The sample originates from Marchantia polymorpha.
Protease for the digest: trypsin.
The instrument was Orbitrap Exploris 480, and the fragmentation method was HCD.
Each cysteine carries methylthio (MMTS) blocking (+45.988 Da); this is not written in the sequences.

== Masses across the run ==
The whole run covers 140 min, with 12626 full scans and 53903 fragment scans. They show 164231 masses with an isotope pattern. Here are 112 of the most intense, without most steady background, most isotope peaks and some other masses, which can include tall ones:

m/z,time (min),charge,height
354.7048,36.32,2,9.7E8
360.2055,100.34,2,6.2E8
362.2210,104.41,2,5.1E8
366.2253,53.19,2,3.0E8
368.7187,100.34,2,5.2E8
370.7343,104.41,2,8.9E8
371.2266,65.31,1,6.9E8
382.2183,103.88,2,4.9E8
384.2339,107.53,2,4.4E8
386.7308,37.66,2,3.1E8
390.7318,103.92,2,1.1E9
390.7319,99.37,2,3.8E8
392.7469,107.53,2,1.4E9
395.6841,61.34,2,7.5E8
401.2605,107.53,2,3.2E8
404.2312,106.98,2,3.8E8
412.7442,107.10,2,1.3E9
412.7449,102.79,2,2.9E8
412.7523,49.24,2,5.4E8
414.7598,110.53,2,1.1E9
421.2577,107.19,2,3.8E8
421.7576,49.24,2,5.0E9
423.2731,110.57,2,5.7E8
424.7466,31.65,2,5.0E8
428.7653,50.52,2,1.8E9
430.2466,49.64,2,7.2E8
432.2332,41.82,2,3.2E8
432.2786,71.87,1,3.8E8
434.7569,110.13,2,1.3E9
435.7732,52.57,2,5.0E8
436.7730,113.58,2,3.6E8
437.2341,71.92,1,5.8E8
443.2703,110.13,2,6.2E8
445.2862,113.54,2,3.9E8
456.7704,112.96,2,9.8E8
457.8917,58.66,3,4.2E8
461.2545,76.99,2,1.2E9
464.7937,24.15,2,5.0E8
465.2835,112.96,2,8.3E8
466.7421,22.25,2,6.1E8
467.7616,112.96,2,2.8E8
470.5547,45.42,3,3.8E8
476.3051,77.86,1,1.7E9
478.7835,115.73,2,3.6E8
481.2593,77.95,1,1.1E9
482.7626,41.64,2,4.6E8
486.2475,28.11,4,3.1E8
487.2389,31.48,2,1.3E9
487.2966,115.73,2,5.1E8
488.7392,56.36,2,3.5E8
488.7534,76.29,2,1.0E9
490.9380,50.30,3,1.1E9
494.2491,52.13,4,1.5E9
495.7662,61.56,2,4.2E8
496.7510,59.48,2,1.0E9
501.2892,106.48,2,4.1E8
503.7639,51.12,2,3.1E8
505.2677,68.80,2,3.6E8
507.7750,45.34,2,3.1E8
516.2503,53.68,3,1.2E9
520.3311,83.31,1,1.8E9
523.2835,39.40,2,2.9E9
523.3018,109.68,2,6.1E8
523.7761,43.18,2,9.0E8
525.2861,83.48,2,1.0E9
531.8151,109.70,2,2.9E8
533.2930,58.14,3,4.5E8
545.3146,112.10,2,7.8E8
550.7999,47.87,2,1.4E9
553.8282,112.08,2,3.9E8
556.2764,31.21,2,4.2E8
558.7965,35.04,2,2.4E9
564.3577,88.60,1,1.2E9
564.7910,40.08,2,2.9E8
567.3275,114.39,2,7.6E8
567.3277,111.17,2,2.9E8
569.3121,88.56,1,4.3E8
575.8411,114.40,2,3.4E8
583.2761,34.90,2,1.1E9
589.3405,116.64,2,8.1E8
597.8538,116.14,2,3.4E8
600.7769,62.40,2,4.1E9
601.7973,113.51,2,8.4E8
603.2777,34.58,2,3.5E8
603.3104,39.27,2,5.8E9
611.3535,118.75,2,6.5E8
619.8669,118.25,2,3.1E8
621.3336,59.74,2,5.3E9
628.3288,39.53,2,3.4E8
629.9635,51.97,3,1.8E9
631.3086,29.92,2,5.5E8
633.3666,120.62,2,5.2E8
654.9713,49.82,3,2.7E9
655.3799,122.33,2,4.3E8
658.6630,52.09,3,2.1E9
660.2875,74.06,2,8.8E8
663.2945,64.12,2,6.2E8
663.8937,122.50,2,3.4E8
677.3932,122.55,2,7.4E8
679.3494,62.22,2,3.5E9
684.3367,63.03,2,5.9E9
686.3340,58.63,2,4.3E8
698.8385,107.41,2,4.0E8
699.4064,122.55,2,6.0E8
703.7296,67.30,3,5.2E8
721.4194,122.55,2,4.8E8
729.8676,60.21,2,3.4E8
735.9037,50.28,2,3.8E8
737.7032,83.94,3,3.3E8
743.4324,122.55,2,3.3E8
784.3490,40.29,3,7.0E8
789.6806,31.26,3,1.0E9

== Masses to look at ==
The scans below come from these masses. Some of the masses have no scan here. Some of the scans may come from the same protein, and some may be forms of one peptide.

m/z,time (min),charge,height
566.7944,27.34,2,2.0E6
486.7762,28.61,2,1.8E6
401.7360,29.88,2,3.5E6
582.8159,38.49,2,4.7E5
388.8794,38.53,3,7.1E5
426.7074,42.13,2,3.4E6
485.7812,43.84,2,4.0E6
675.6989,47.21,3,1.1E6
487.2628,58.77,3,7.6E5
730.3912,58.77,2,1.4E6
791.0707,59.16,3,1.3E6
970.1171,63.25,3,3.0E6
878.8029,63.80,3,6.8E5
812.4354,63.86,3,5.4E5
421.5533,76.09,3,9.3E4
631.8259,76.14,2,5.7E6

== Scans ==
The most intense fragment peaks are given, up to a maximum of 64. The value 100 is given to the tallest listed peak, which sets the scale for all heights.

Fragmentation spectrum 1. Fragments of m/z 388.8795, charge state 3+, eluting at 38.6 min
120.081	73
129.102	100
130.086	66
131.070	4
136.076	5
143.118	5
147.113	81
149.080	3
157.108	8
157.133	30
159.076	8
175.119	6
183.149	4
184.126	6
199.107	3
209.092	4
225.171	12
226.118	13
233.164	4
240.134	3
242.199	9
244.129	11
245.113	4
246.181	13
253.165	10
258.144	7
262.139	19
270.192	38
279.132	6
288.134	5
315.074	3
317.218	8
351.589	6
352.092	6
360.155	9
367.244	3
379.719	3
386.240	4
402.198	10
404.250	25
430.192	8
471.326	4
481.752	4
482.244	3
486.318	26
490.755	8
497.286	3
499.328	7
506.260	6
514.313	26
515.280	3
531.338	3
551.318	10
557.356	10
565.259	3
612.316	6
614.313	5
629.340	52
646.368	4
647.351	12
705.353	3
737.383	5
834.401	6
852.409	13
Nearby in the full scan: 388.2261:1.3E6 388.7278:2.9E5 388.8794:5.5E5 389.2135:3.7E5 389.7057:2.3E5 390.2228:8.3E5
Identified fragments:
mz,ion
147.113,y1 +K
246.181,y2 +V
317.218,y3 +A
404.250,y4 +S
551.318,y5 +F
737.383,y7 +GE
852.409,y8 +D
490.755,y9++ +K
614.313,b6
129.102,y1-H2O
130.086,y1-NH3
386.240,y4-H2O
834.401,y8-H2O
481.752,y9-H2O++
482.244,y9-NH3++
157.133,a2
159.076,internal SA
240.134,internal SAV-H2O
244.129,internal KD
258.144,internal SAV
430.192,internal KDGE
120.081,imm F
Best candidate: AIKDGEFSAVK
Estimated probability: 99%

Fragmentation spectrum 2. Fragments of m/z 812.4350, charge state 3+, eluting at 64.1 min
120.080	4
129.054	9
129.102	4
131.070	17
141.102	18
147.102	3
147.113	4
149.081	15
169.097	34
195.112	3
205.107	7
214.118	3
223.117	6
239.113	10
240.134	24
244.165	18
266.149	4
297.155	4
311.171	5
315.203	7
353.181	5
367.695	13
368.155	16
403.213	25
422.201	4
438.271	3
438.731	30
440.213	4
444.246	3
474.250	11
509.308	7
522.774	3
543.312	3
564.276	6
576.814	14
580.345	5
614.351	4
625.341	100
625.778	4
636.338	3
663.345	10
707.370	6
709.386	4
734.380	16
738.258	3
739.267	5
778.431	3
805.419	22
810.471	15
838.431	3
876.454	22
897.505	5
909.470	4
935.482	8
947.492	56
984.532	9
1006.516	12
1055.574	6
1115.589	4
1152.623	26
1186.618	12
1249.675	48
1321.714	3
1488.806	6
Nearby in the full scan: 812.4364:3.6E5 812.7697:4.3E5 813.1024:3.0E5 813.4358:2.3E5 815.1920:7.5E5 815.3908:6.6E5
Identified fragments:
mz,ion
147.113,y1 +K
244.165,y2 +P
315.203,y3 +A
444.246,y4 +E
543.312,y5 +V
614.351,y6 +A
810.471,y8 +PV
897.505,y9 +S
984.532,y10 +S
1055.574,y11 +A
1152.623,y12 +P
576.814,y12++
1249.675,y13 +P
625.341,y13++
1488.806,y16 +PAA
239.113,b2 +TH
368.155,b3 +E
564.276,b5 +PV
663.345,b6 +V
734.380,b7 +A
367.695,b7++
805.419,b8 +A
403.213,b8++
876.454,b9 +A
438.731,b9++
947.492,b10 +A
474.250,b10++
522.774,b11++ +P
1115.589,b12 +A
1186.618,b13 +A
129.102,y1-H2O
141.102,internal AP-CO
169.097,internal AP
195.112,internal PP
214.118,internal AAA
240.134,internal AAP
266.149,internal APP
311.171,internal AAAP
353.181,internal PPAS
438.271,internal PVVAA
440.213,internal PPASS
509.308,internal PVVAAA
Best candidate: THEPVVAAAAPAAPPASSPVAVEAPK
Estimated probability: 99%

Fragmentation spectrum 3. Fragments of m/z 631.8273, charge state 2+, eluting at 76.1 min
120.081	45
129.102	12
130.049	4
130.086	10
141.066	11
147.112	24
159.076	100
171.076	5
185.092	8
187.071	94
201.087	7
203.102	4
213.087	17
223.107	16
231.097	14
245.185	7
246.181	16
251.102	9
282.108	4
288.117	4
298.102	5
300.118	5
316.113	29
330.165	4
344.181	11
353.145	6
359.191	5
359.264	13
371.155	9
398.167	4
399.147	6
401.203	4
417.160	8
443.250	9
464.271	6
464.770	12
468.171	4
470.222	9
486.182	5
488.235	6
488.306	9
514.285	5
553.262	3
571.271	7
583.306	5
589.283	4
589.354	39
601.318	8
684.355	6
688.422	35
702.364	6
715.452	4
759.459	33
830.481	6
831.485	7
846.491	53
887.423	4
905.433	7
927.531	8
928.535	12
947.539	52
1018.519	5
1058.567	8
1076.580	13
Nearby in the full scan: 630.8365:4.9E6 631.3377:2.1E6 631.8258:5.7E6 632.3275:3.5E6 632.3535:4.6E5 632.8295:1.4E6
Identified fragments:
mz,ion
147.112,y1 +K
246.181,y2 +V
359.264,y3 +L
488.306,y4 +E
589.354,y5 +T
688.422,y6 +V
759.459,y7 +A
846.491,y8 +S
947.539,y9 +T
1076.580,y10 +E
187.071,b2 +DA
316.113,b3 +E
417.160,b4 +T
129.102,y1-H2O
130.086,y1-NH3
1058.567,y10-H2O
298.102,b3-H2O
399.147,b4-H2O
486.182,b5-H2O
159.076,a2
288.117,a3
201.087,internal AE
203.102,internal ET-CO
213.087,internal ET-H2O
231.097,internal ET
330.165,internal VTE
344.181,internal TEL
359.191,internal TSAV
401.203,internal AVTE
443.250,internal VTEL
Best candidate: DAETSAVTELVK
Estimated probability: 99%

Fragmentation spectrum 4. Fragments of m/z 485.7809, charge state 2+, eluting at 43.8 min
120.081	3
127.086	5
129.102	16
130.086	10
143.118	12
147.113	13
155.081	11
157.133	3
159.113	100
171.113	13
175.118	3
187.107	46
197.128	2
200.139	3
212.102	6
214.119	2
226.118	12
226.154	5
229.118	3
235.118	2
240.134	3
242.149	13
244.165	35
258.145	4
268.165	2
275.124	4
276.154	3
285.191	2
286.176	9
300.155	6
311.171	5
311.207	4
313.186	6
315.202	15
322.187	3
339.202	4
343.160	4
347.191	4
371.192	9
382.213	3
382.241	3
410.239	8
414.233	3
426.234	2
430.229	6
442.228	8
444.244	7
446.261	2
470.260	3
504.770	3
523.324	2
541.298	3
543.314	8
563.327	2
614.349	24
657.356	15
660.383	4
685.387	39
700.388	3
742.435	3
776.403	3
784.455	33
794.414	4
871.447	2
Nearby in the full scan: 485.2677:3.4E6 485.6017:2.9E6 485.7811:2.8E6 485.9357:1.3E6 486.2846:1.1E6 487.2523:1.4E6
Identified fragments:
mz,ion
147.113,y1 +K
244.165,y2 +P
315.202,y3 +A
444.244,y4 +E
543.314,y5 +V
614.349,y6 +A
685.387,y7 +A
784.455,y8 +V
187.107,b2 +SV
286.176,b3 +V
129.102,y1-H2O
130.086,y1-NH3
226.154,y2-H2O
426.234,y4-H2O
268.165,b3-H2O
339.202,b4-H2O
410.239,b5-H2O
159.113,a2
143.118,internal VA-CO
171.113,internal VA
229.118,internal VE
242.149,internal VAA
300.155,internal AVE
371.192,internal AAVE
Best candidate: SVVAAVEAPK
Estimated probability: 99%

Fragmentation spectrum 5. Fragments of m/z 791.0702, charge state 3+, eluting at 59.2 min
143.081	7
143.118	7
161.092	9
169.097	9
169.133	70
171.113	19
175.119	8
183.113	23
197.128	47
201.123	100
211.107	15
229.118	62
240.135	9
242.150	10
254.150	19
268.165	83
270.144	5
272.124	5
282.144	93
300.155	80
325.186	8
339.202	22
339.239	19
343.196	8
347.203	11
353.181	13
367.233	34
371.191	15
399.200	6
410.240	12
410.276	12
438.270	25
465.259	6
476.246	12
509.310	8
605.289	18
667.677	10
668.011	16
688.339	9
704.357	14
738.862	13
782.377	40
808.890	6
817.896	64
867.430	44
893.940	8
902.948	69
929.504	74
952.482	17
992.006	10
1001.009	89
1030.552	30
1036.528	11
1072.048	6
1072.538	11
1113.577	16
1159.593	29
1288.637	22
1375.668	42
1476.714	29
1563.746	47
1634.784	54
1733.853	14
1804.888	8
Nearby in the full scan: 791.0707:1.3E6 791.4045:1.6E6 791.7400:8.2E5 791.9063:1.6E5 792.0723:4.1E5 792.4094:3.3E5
Identified fragments:
mz,ion
175.119,y1 +R
347.203,y3 +TA
476.246,y4 +E
605.289,y5 +E
704.357,y6 +V
929.504,y8 +PK
465.259,y8++
1030.552,y9 +T
1159.593,y10 +E
1288.637,y11 +E
1375.668,y12 +S
688.339,y12++
1476.714,y13 +T
738.862,y13++
1563.746,y14 +S
782.377,y14++
1634.784,y15 +A
817.896,y15++
1733.853,y16 +V
867.430,y16++
1804.888,y17 +A
902.948,y17++
952.482,y18++ +V
1001.009,y19++ +P
1036.528,y20++ +A
1072.048,y21++ +A
229.118,b2 +EV
300.155,b3 +A
371.191,b4 +A
808.890,y15-H2O++
893.940,y17-H2O++
992.006,y19-H2O++
211.107,b2-H2O
282.144,b3-H2O
353.181,b4-H2O
201.123,a2
343.196,a4
143.081,internal AA
143.118,internal VA-CO
169.097,internal AP
169.133,internal PV-CO
171.113,internal VA
197.128,internal PV
240.135,internal AAP
242.150,internal VAA
268.165,internal APV
339.202,internal VAAP
367.233,internal PVAV
438.270,internal PVAVA
Best candidate: EVAAPVAVASTSEETPKVEETAR
Estimated probability: 99%

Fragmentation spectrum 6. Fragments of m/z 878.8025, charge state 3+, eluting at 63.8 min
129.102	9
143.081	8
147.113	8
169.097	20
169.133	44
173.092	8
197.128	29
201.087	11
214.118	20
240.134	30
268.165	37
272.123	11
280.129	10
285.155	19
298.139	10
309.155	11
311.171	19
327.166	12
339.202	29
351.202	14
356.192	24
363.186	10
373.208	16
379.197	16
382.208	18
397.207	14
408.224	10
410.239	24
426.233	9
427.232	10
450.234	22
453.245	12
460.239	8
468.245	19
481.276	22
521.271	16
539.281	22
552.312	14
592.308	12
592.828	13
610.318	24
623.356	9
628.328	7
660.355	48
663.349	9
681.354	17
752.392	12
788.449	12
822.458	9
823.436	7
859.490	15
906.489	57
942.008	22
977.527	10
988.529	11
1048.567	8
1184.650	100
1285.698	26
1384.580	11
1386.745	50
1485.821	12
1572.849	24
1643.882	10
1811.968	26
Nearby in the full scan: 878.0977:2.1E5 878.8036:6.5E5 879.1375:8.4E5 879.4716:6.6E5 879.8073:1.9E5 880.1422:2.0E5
Identified fragments:
mz,ion
147.113,y1 +K
363.186,y3 +SE
660.355,y6 +PTV
788.449,y7 +K
859.490,y8 +A
988.529,y9 +E
1184.650,y11 +PV
592.828,y11++
1285.698,y12 +T
1386.745,y13 +T
1485.821,y14 +V
1572.849,y15 +S
1643.882,y16 +A
1811.968,y18 +PA
906.489,y18++
942.008,y19++ +A
977.527,y20++ +A
1048.567,y22++ +AA
201.087,b2 +EA
298.139,b3 +P
397.207,b4 +V
468.245,b5 +A
539.281,b6 +A
610.318,b7 +A
681.354,b8 +A
752.392,b9 +A
823.436,b10 +A
129.102,y1-H2O
280.129,b3-H2O
379.197,b4-H2O
450.234,b5-H2O
521.271,b6-H2O
592.308,b7-H2O
663.349,b8-H2O
173.092,a2
143.081,internal AA
169.097,internal AP
169.133,internal PV-CO
197.128,internal PV
214.118,internal AAA
240.134,internal AAP
268.165,internal APV
285.155,internal AAAA
311.171,internal AAAP
327.166,internal PAAS
339.202,internal APVA
410.239,internal PVAAA
426.233,internal EAKP
481.276,internal PVAAAA
Best candidate: EAPVAAAAAAPAASVTTPVEAKPTVSEK
Estimated probability: 99%

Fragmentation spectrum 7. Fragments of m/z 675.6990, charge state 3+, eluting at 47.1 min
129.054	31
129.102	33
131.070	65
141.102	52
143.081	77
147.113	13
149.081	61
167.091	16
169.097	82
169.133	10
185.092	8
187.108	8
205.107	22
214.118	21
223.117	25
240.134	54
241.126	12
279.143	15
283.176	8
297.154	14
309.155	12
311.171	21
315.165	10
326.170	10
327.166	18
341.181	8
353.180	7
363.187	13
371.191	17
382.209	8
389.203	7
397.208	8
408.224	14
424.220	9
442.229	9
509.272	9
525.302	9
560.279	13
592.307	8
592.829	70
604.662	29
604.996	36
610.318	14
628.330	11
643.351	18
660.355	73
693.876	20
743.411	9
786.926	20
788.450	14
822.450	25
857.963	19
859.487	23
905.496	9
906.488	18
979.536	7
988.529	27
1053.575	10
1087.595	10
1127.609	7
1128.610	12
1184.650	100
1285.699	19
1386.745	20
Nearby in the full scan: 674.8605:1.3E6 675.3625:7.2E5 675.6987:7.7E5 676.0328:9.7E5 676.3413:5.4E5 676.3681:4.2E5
Against scan 6, this peptide measures about 609.31 Da lighter. Shared peaks include scan 6's y7, y8, y9, y11, y11++, y12, y13 and y18++. Moved by the same mass: that scan's b9 to 143.081 (b2 here), b10 to 214.118 (b3 here).
Identified fragments:
mz,ion
147.113,y1 +K
363.187,y3 +SE
660.355,y6 +PTV
788.450,y7 +K
859.487,y8 +A
988.529,y9 +E
1087.595,y10 +V
1184.650,y11 +P
592.829,y11++
1285.699,y12 +T
643.351,y12++
1386.745,y13 +T
693.876,y13++
743.411,y14++ +V
786.926,y15++ +S
822.450,y16++ +A
857.963,y17++ +A
906.488,y18++ +P
604.662,y18+++
143.081,b2 +AA
214.118,b3 +A
311.171,b4 +P
382.209,b5 +A
129.102,y1-H2O
223.117,y4-NH3++
283.176,a4
141.102,internal AP-CO
169.097,internal AP
187.108,internal SV
240.134,internal AAP
326.170,internal PVE
327.166,internal PAAS
389.203,internal SVTT
397.208,internal PVEA
525.302,internal PVEAK
604.996,y18+++ M+1
Best candidate: AAAPAASVTTPVEAKPTVSEK
Estimated probability: 99%

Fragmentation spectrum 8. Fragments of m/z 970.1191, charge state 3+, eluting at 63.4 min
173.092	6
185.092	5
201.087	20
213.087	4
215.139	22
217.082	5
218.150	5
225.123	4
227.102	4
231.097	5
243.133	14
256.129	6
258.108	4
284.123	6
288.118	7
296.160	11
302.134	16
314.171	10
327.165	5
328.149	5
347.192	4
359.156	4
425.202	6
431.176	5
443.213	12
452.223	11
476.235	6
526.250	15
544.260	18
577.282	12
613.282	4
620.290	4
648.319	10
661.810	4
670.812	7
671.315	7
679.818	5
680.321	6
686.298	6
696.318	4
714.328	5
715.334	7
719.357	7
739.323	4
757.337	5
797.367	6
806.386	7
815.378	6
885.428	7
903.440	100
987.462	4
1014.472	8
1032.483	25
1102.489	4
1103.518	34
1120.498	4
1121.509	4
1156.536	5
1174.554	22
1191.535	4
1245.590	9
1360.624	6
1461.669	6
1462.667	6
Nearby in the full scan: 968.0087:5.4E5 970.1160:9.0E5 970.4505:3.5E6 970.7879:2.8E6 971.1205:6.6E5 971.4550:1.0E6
Identified fragments:
mz,ion
218.150,y2 +AK
347.192,y3 +E
476.235,y4 +E
577.282,y5 +T
648.319,y6 +A
719.357,y7 +A
806.386,y8 +S
903.440,y9 +P
452.223,y9++
1032.483,y10 +E
1103.518,y11 +A
1245.590,y13 +AA
1360.624,y14 +D
1461.669,y15 +T
243.133,b2 +EI
314.171,b3 +A
443.213,b4 +E
544.260,b5 +T
1174.554,b11
885.428,y9-H2O
1014.472,y10-H2O
225.123,b2-H2O
296.160,b3-H2O
425.202,b4-H2O
526.250,b5-H2O
1156.536,b11-H2O
215.139,a2
173.092,internal TA
185.092,internal PS
201.087,internal AE
213.087,internal ET-H2O
217.082,internal TD
227.102,internal PE
231.097,internal ET
256.129,internal PSA
258.108,internal DAA
284.123,internal AET-H2O
288.118,internal ATD
302.134,internal AET
327.165,internal PSAA
328.149,internal ETP
359.156,internal ATDA
431.176,internal ATEE
1462.667,y15 M+1
Best candidate: EIAETPETTTTTTATDAAAEPSAATEEAK
Estimated probability: 99%

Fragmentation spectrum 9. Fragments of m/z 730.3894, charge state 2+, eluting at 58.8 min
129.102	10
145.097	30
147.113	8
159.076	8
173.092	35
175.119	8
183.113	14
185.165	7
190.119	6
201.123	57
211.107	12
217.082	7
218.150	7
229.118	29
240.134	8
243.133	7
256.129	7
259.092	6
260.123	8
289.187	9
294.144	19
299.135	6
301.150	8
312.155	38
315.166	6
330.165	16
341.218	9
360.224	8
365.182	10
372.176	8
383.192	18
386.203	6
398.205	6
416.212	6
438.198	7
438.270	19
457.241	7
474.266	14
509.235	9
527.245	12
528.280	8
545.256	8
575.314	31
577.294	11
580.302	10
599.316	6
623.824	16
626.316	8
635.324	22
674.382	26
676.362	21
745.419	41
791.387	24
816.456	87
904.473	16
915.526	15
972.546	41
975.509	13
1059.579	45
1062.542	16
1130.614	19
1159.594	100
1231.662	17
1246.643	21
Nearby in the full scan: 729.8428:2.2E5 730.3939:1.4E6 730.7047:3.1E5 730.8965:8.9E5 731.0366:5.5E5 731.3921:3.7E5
Identified fragments:
mz,ion
147.113,y1 +K
218.150,y2 +A
289.187,y3 +A
360.224,y4 +A
474.266,y5 +N
575.314,y6 +T
674.382,y7 +V
745.419,y8 +A
816.456,y9 +A
915.526,y10 +V
972.546,y11 +G
1059.579,y12 +S
1130.614,y13 +A
1231.662,y14 +T
229.118,b2 +EV
330.165,b3 +T
545.256,b6 +ASG
129.102,y1-H2O
457.241,y5-NH3
211.107,b2-H2O
312.155,b3-H2O
383.192,b4-H2O
527.245,b6-H2O
626.316,b7-H2O
201.123,a2
159.076,internal AS
260.123,internal TAS
315.166,internal VTN
341.218,internal VAAV
386.203,internal AVTN
Best candidate: EVTASGVAAVTNAAAK
Estimated probability: 99%
Probable second peptide in the scan: TAQPSALDVSVSER/2 at m/z 730.37, with b2 173.092, y1 175.119, b3 301.150, b4 398.205, y5 577.294, y6 676.362, y7 791.387, y8 904.473, y9 975.509, y10 1062.542, y11 1159.594

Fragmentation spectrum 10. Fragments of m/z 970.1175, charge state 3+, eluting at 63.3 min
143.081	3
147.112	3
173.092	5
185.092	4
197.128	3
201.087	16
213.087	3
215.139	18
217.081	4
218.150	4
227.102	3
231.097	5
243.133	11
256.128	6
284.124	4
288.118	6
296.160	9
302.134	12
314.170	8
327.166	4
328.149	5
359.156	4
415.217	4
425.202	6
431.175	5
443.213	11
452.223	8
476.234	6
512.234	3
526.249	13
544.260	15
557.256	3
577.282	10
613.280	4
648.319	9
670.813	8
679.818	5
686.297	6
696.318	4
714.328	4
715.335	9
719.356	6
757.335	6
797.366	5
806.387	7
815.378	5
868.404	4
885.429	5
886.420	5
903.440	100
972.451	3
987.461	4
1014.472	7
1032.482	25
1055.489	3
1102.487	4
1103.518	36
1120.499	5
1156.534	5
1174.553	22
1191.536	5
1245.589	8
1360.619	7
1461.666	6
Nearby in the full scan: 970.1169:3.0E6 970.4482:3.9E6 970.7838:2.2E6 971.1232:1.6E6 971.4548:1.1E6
The same precursor as scan 8 and at about the same time. The peaks in common include scan 8's y8, y9, y9++, y10, y11, y13, y14 and y15.
Identified fragments:
mz,ion
147.112,y1 +K
218.150,y2 +A
476.234,y4 +EE
577.282,y5 +T
648.319,y6 +A
719.356,y7 +A
806.387,y8 +S
903.440,y9 +P
452.223,y9++
1032.482,y10 +E
1103.518,y11 +A
1245.589,y13 +AA
1360.619,y14 +D
1461.666,y15 +T
243.133,b2 +EI
314.170,b3 +A
443.213,b4 +E
544.260,b5 +T
972.451,b9
1174.553,b11 +TT
885.429,y9-H2O
886.420,y9-NH3
1014.472,y10-H2O
296.160,b3-H2O
425.202,b4-H2O
526.249,b5-H2O
1055.489,b10-H2O
1156.534,b11-H2O
215.139,a2
415.217,a4
143.081,internal AA
173.092,internal TA
185.092,internal PS
201.087,internal AE
213.087,internal ET-H2O
217.081,internal TD
227.102,internal PE
231.097,internal ET
256.128,internal PSA
284.124,internal AET-H2O
288.118,internal ATD
302.134,internal AET
327.166,internal PSAA
328.149,internal ETP
359.156,internal ATDA
431.175,internal ATEE
557.256,internal PSAATE
Best candidate: EIAETPETTTTTTATDAAAEPSAATEEAK
Estimated probability: 99%

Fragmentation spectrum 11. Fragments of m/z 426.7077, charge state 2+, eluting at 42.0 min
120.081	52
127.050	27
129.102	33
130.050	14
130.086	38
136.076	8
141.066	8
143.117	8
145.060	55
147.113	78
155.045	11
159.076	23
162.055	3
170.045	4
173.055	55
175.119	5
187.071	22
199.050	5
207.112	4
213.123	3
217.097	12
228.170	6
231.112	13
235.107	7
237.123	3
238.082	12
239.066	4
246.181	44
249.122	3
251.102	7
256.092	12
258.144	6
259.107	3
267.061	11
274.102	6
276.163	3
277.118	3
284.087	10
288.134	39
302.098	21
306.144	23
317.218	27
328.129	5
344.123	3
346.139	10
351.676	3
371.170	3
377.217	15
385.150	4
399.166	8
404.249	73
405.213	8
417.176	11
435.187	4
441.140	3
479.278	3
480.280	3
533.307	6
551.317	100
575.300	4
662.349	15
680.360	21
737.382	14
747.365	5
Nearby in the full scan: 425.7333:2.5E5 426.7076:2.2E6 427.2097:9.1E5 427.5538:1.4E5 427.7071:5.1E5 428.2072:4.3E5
Compared with scan 1, the neutral mass is about 312.22 Da lighter. The peaks in common include that scan's y1, y2, y3, y4, y5 and y7. Shifted by that mass: that scan's b6 to 302.098 (b3 here).
Identified fragments:
mz,ion
147.113,y1 +K
246.181,y2 +V
317.218,y3 +A
404.249,y4 +S
551.317,y5 +F
276.163,y5++
680.360,y6 +E
737.382,y7 +G
173.055,b2 +DG
302.098,b3 +E
129.102,y1-H2O
130.086,y1-NH3
228.170,y2-H2O
533.307,y5-H2O
662.349,y6-H2O
155.045,b2-H2O
284.087,b3-H2O
145.060,a2
274.102,a3
141.066,internal SA-H2O
159.076,internal SA
187.071,internal GE
207.112,internal FS-CO
217.097,internal FS-H2O
235.107,internal FS
249.122,internal EF-CO
258.144,internal SAV
259.107,internal EF-H2O
277.118,internal EF
288.134,internal FSA-H2O
306.144,internal FSA
405.213,internal FSAV
435.187,internal EFSA
120.081,imm F
Best candidate: DGEFSAVK
Estimated probability: 99%

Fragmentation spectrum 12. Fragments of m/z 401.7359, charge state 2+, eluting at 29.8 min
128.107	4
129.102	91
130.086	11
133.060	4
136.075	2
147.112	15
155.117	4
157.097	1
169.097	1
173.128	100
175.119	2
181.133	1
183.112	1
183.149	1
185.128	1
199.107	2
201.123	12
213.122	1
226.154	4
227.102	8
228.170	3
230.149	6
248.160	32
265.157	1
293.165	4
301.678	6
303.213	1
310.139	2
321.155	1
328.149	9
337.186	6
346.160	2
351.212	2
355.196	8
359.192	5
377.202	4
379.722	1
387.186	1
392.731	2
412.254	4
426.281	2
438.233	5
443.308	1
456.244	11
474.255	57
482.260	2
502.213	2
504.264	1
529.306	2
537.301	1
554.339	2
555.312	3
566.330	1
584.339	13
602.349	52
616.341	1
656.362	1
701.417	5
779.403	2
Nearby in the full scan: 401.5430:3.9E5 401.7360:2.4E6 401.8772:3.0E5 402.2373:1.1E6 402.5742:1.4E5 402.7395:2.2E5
Identified fragments: no ion series assigned
Best candidate: none found

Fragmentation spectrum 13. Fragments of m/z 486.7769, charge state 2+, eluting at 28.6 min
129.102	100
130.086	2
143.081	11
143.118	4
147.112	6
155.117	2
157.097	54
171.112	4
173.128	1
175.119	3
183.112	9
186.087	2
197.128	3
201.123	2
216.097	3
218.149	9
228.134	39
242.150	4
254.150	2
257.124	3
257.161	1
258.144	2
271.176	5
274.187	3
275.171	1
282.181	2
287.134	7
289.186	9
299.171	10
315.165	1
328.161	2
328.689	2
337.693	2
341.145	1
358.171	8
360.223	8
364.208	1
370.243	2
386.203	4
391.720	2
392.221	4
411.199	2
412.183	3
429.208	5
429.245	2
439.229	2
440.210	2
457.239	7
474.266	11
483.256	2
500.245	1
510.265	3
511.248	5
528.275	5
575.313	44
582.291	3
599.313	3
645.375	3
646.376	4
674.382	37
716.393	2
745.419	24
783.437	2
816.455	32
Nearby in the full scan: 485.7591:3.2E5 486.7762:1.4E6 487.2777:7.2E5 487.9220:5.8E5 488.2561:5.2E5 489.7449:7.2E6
Relative to scan 9, the neutral mass is about 487.23 Da lighter. The peaks in common include that scan's y2, y3, y4, y5, y6, y7, y8 and y9.
Identified fragments:
mz,ion
147.112,y1 +K
218.149,y2 +A
289.186,y3 +A
360.223,y4 +A
474.266,y5 +N
575.313,y6 +T
674.382,y7 +V
337.693,y7++
745.419,y8 +A
816.455,y9 +A
157.097,b2 +GV
228.134,b3 +A
299.171,b4 +A
130.086,y1-NH3
201.123,y2-NH3
271.176,y3-H2O
457.239,y5-NH3
328.689,y7-H2O++
364.208,y8-H2O++
129.102,a2
143.081,internal AA
143.118,internal VA-CO
171.112,internal VA
186.087,internal NA
216.097,internal TN
242.150,internal VAA
257.124,internal NAA
287.134,internal TNA
315.165,internal VTN
328.161,internal NAAA
358.171,internal TNAA
386.203,internal AVTN
Best candidate: GVAAVTNAAAK
Estimated probability: 99%

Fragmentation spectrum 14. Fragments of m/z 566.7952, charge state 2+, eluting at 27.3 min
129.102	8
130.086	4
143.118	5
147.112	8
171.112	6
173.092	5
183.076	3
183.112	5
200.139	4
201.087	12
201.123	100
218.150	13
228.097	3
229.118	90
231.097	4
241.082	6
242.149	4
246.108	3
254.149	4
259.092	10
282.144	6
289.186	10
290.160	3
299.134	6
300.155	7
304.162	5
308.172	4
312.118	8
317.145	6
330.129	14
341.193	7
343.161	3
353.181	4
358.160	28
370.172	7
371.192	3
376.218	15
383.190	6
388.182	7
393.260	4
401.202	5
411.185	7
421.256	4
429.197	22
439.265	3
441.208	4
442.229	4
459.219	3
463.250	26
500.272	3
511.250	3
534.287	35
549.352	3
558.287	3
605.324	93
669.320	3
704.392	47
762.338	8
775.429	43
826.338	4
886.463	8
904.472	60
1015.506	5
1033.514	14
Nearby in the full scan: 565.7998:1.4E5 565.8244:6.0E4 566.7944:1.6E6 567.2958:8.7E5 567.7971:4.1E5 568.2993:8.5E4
Identified fragments:
mz,ion
147.112,y1 +K
218.150,y2 +A
289.186,y3 +A
376.218,y4 +S
463.250,y5 +S
534.287,y6 +A
605.324,y7 +A
704.392,y8 +V
775.429,y9 +A
904.472,y10 +E
1033.514,y11 +E
229.118,b2 +VE
358.160,b3 +E
429.197,b4 +A
129.102,y1-H2O
130.086,y1-NH3
200.139,y2-H2O
886.463,y10-H2O
1015.506,y11-H2O
411.185,b4-H2O
201.123,a2
401.202,a4
143.118,internal AV-CO
171.112,internal AV
173.092,internal EA-CO
183.076,internal EA-H2O
201.087,internal EA
228.097,internal ASS-H2O
231.097,internal EE-CO
241.082,internal EE-H2O
242.149,internal AVA
246.108,internal ASS
259.092,internal EE
282.144,internal EAV-H2O
300.155,internal EAV
312.118,internal EEA-H2O
317.145,internal AASS
330.129,internal EEA
371.192,internal EAVA
Best candidate: VEEAVAASSAAK
Estimated probability: 99%

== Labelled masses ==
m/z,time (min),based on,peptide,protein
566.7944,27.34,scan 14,VEEAVAASSAAK,CRAL-TRIO domain-containing protein (A0A176WE05)
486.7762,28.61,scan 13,GVAAVTNAAAK,CRAL-TRIO domain-containing protein (A0A176WE05)
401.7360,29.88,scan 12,unknown,-
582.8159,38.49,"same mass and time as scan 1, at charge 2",AIKDGEFSAVK,CRAL-TRIO domain-containing protein (A0A176WE05)
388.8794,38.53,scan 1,AIKDGEFSAVK,CRAL-TRIO domain-containing protein (A0A176WE05)
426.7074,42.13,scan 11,DGEFSAVK,CRAL-TRIO domain-containing protein (A0A176WE05)
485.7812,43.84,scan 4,SVVAAVEAPK,CRAL-TRIO domain-containing protein (A0A176WE05)
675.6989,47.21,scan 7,AAAPAASVTTPVEAKPTVSEK,CRAL-TRIO domain-containing protein (A0A176WE05)
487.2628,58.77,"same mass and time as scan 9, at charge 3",EVTASGVAAVTNAAAK,CRAL-TRIO domain-containing protein (A0A176WE05)
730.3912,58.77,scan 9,EVTASGVAAVTNAAAK,CRAL-TRIO domain-containing protein (A0A176WE05)
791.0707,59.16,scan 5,EVAAPVAVASTSEETPKVEETAR,CRAL-TRIO domain-containing protein (A0A176WE05)
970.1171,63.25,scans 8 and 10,EIAETPETTTTTTATDAAAEPSAATEEAK,CRAL-TRIO domain-containing protein (A0A176WE05)
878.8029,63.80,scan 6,EAPVAAAAAAPAASVTTPVEAKPTVSEK,CRAL-TRIO domain-containing protein (A0A176WE05)
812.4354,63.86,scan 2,THEPVVAAAAPAAPPASSPVAVEAPK,CRAL-TRIO domain-containing protein (A0A176WE05)
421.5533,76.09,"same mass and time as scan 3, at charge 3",DAETSAVTELVK,CRAL-TRIO domain-containing protein (A0A176WE05)
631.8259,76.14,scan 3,DAETSAVTELVK,CRAL-TRIO domain-containing protein (A0A176WE05)

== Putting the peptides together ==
- Scans 1, 2, 3, 4, 5, 6, 7, 8, 9, 10, 11, 13 and 14: 12 peptides of CRAL-TRIO domain-containing protein (AXG93_725s1190, A0A176WE05). These scans cover residues 10-47, 80-112, 166-176, 184-224, 257-284 and 309-324 of its 769 residues.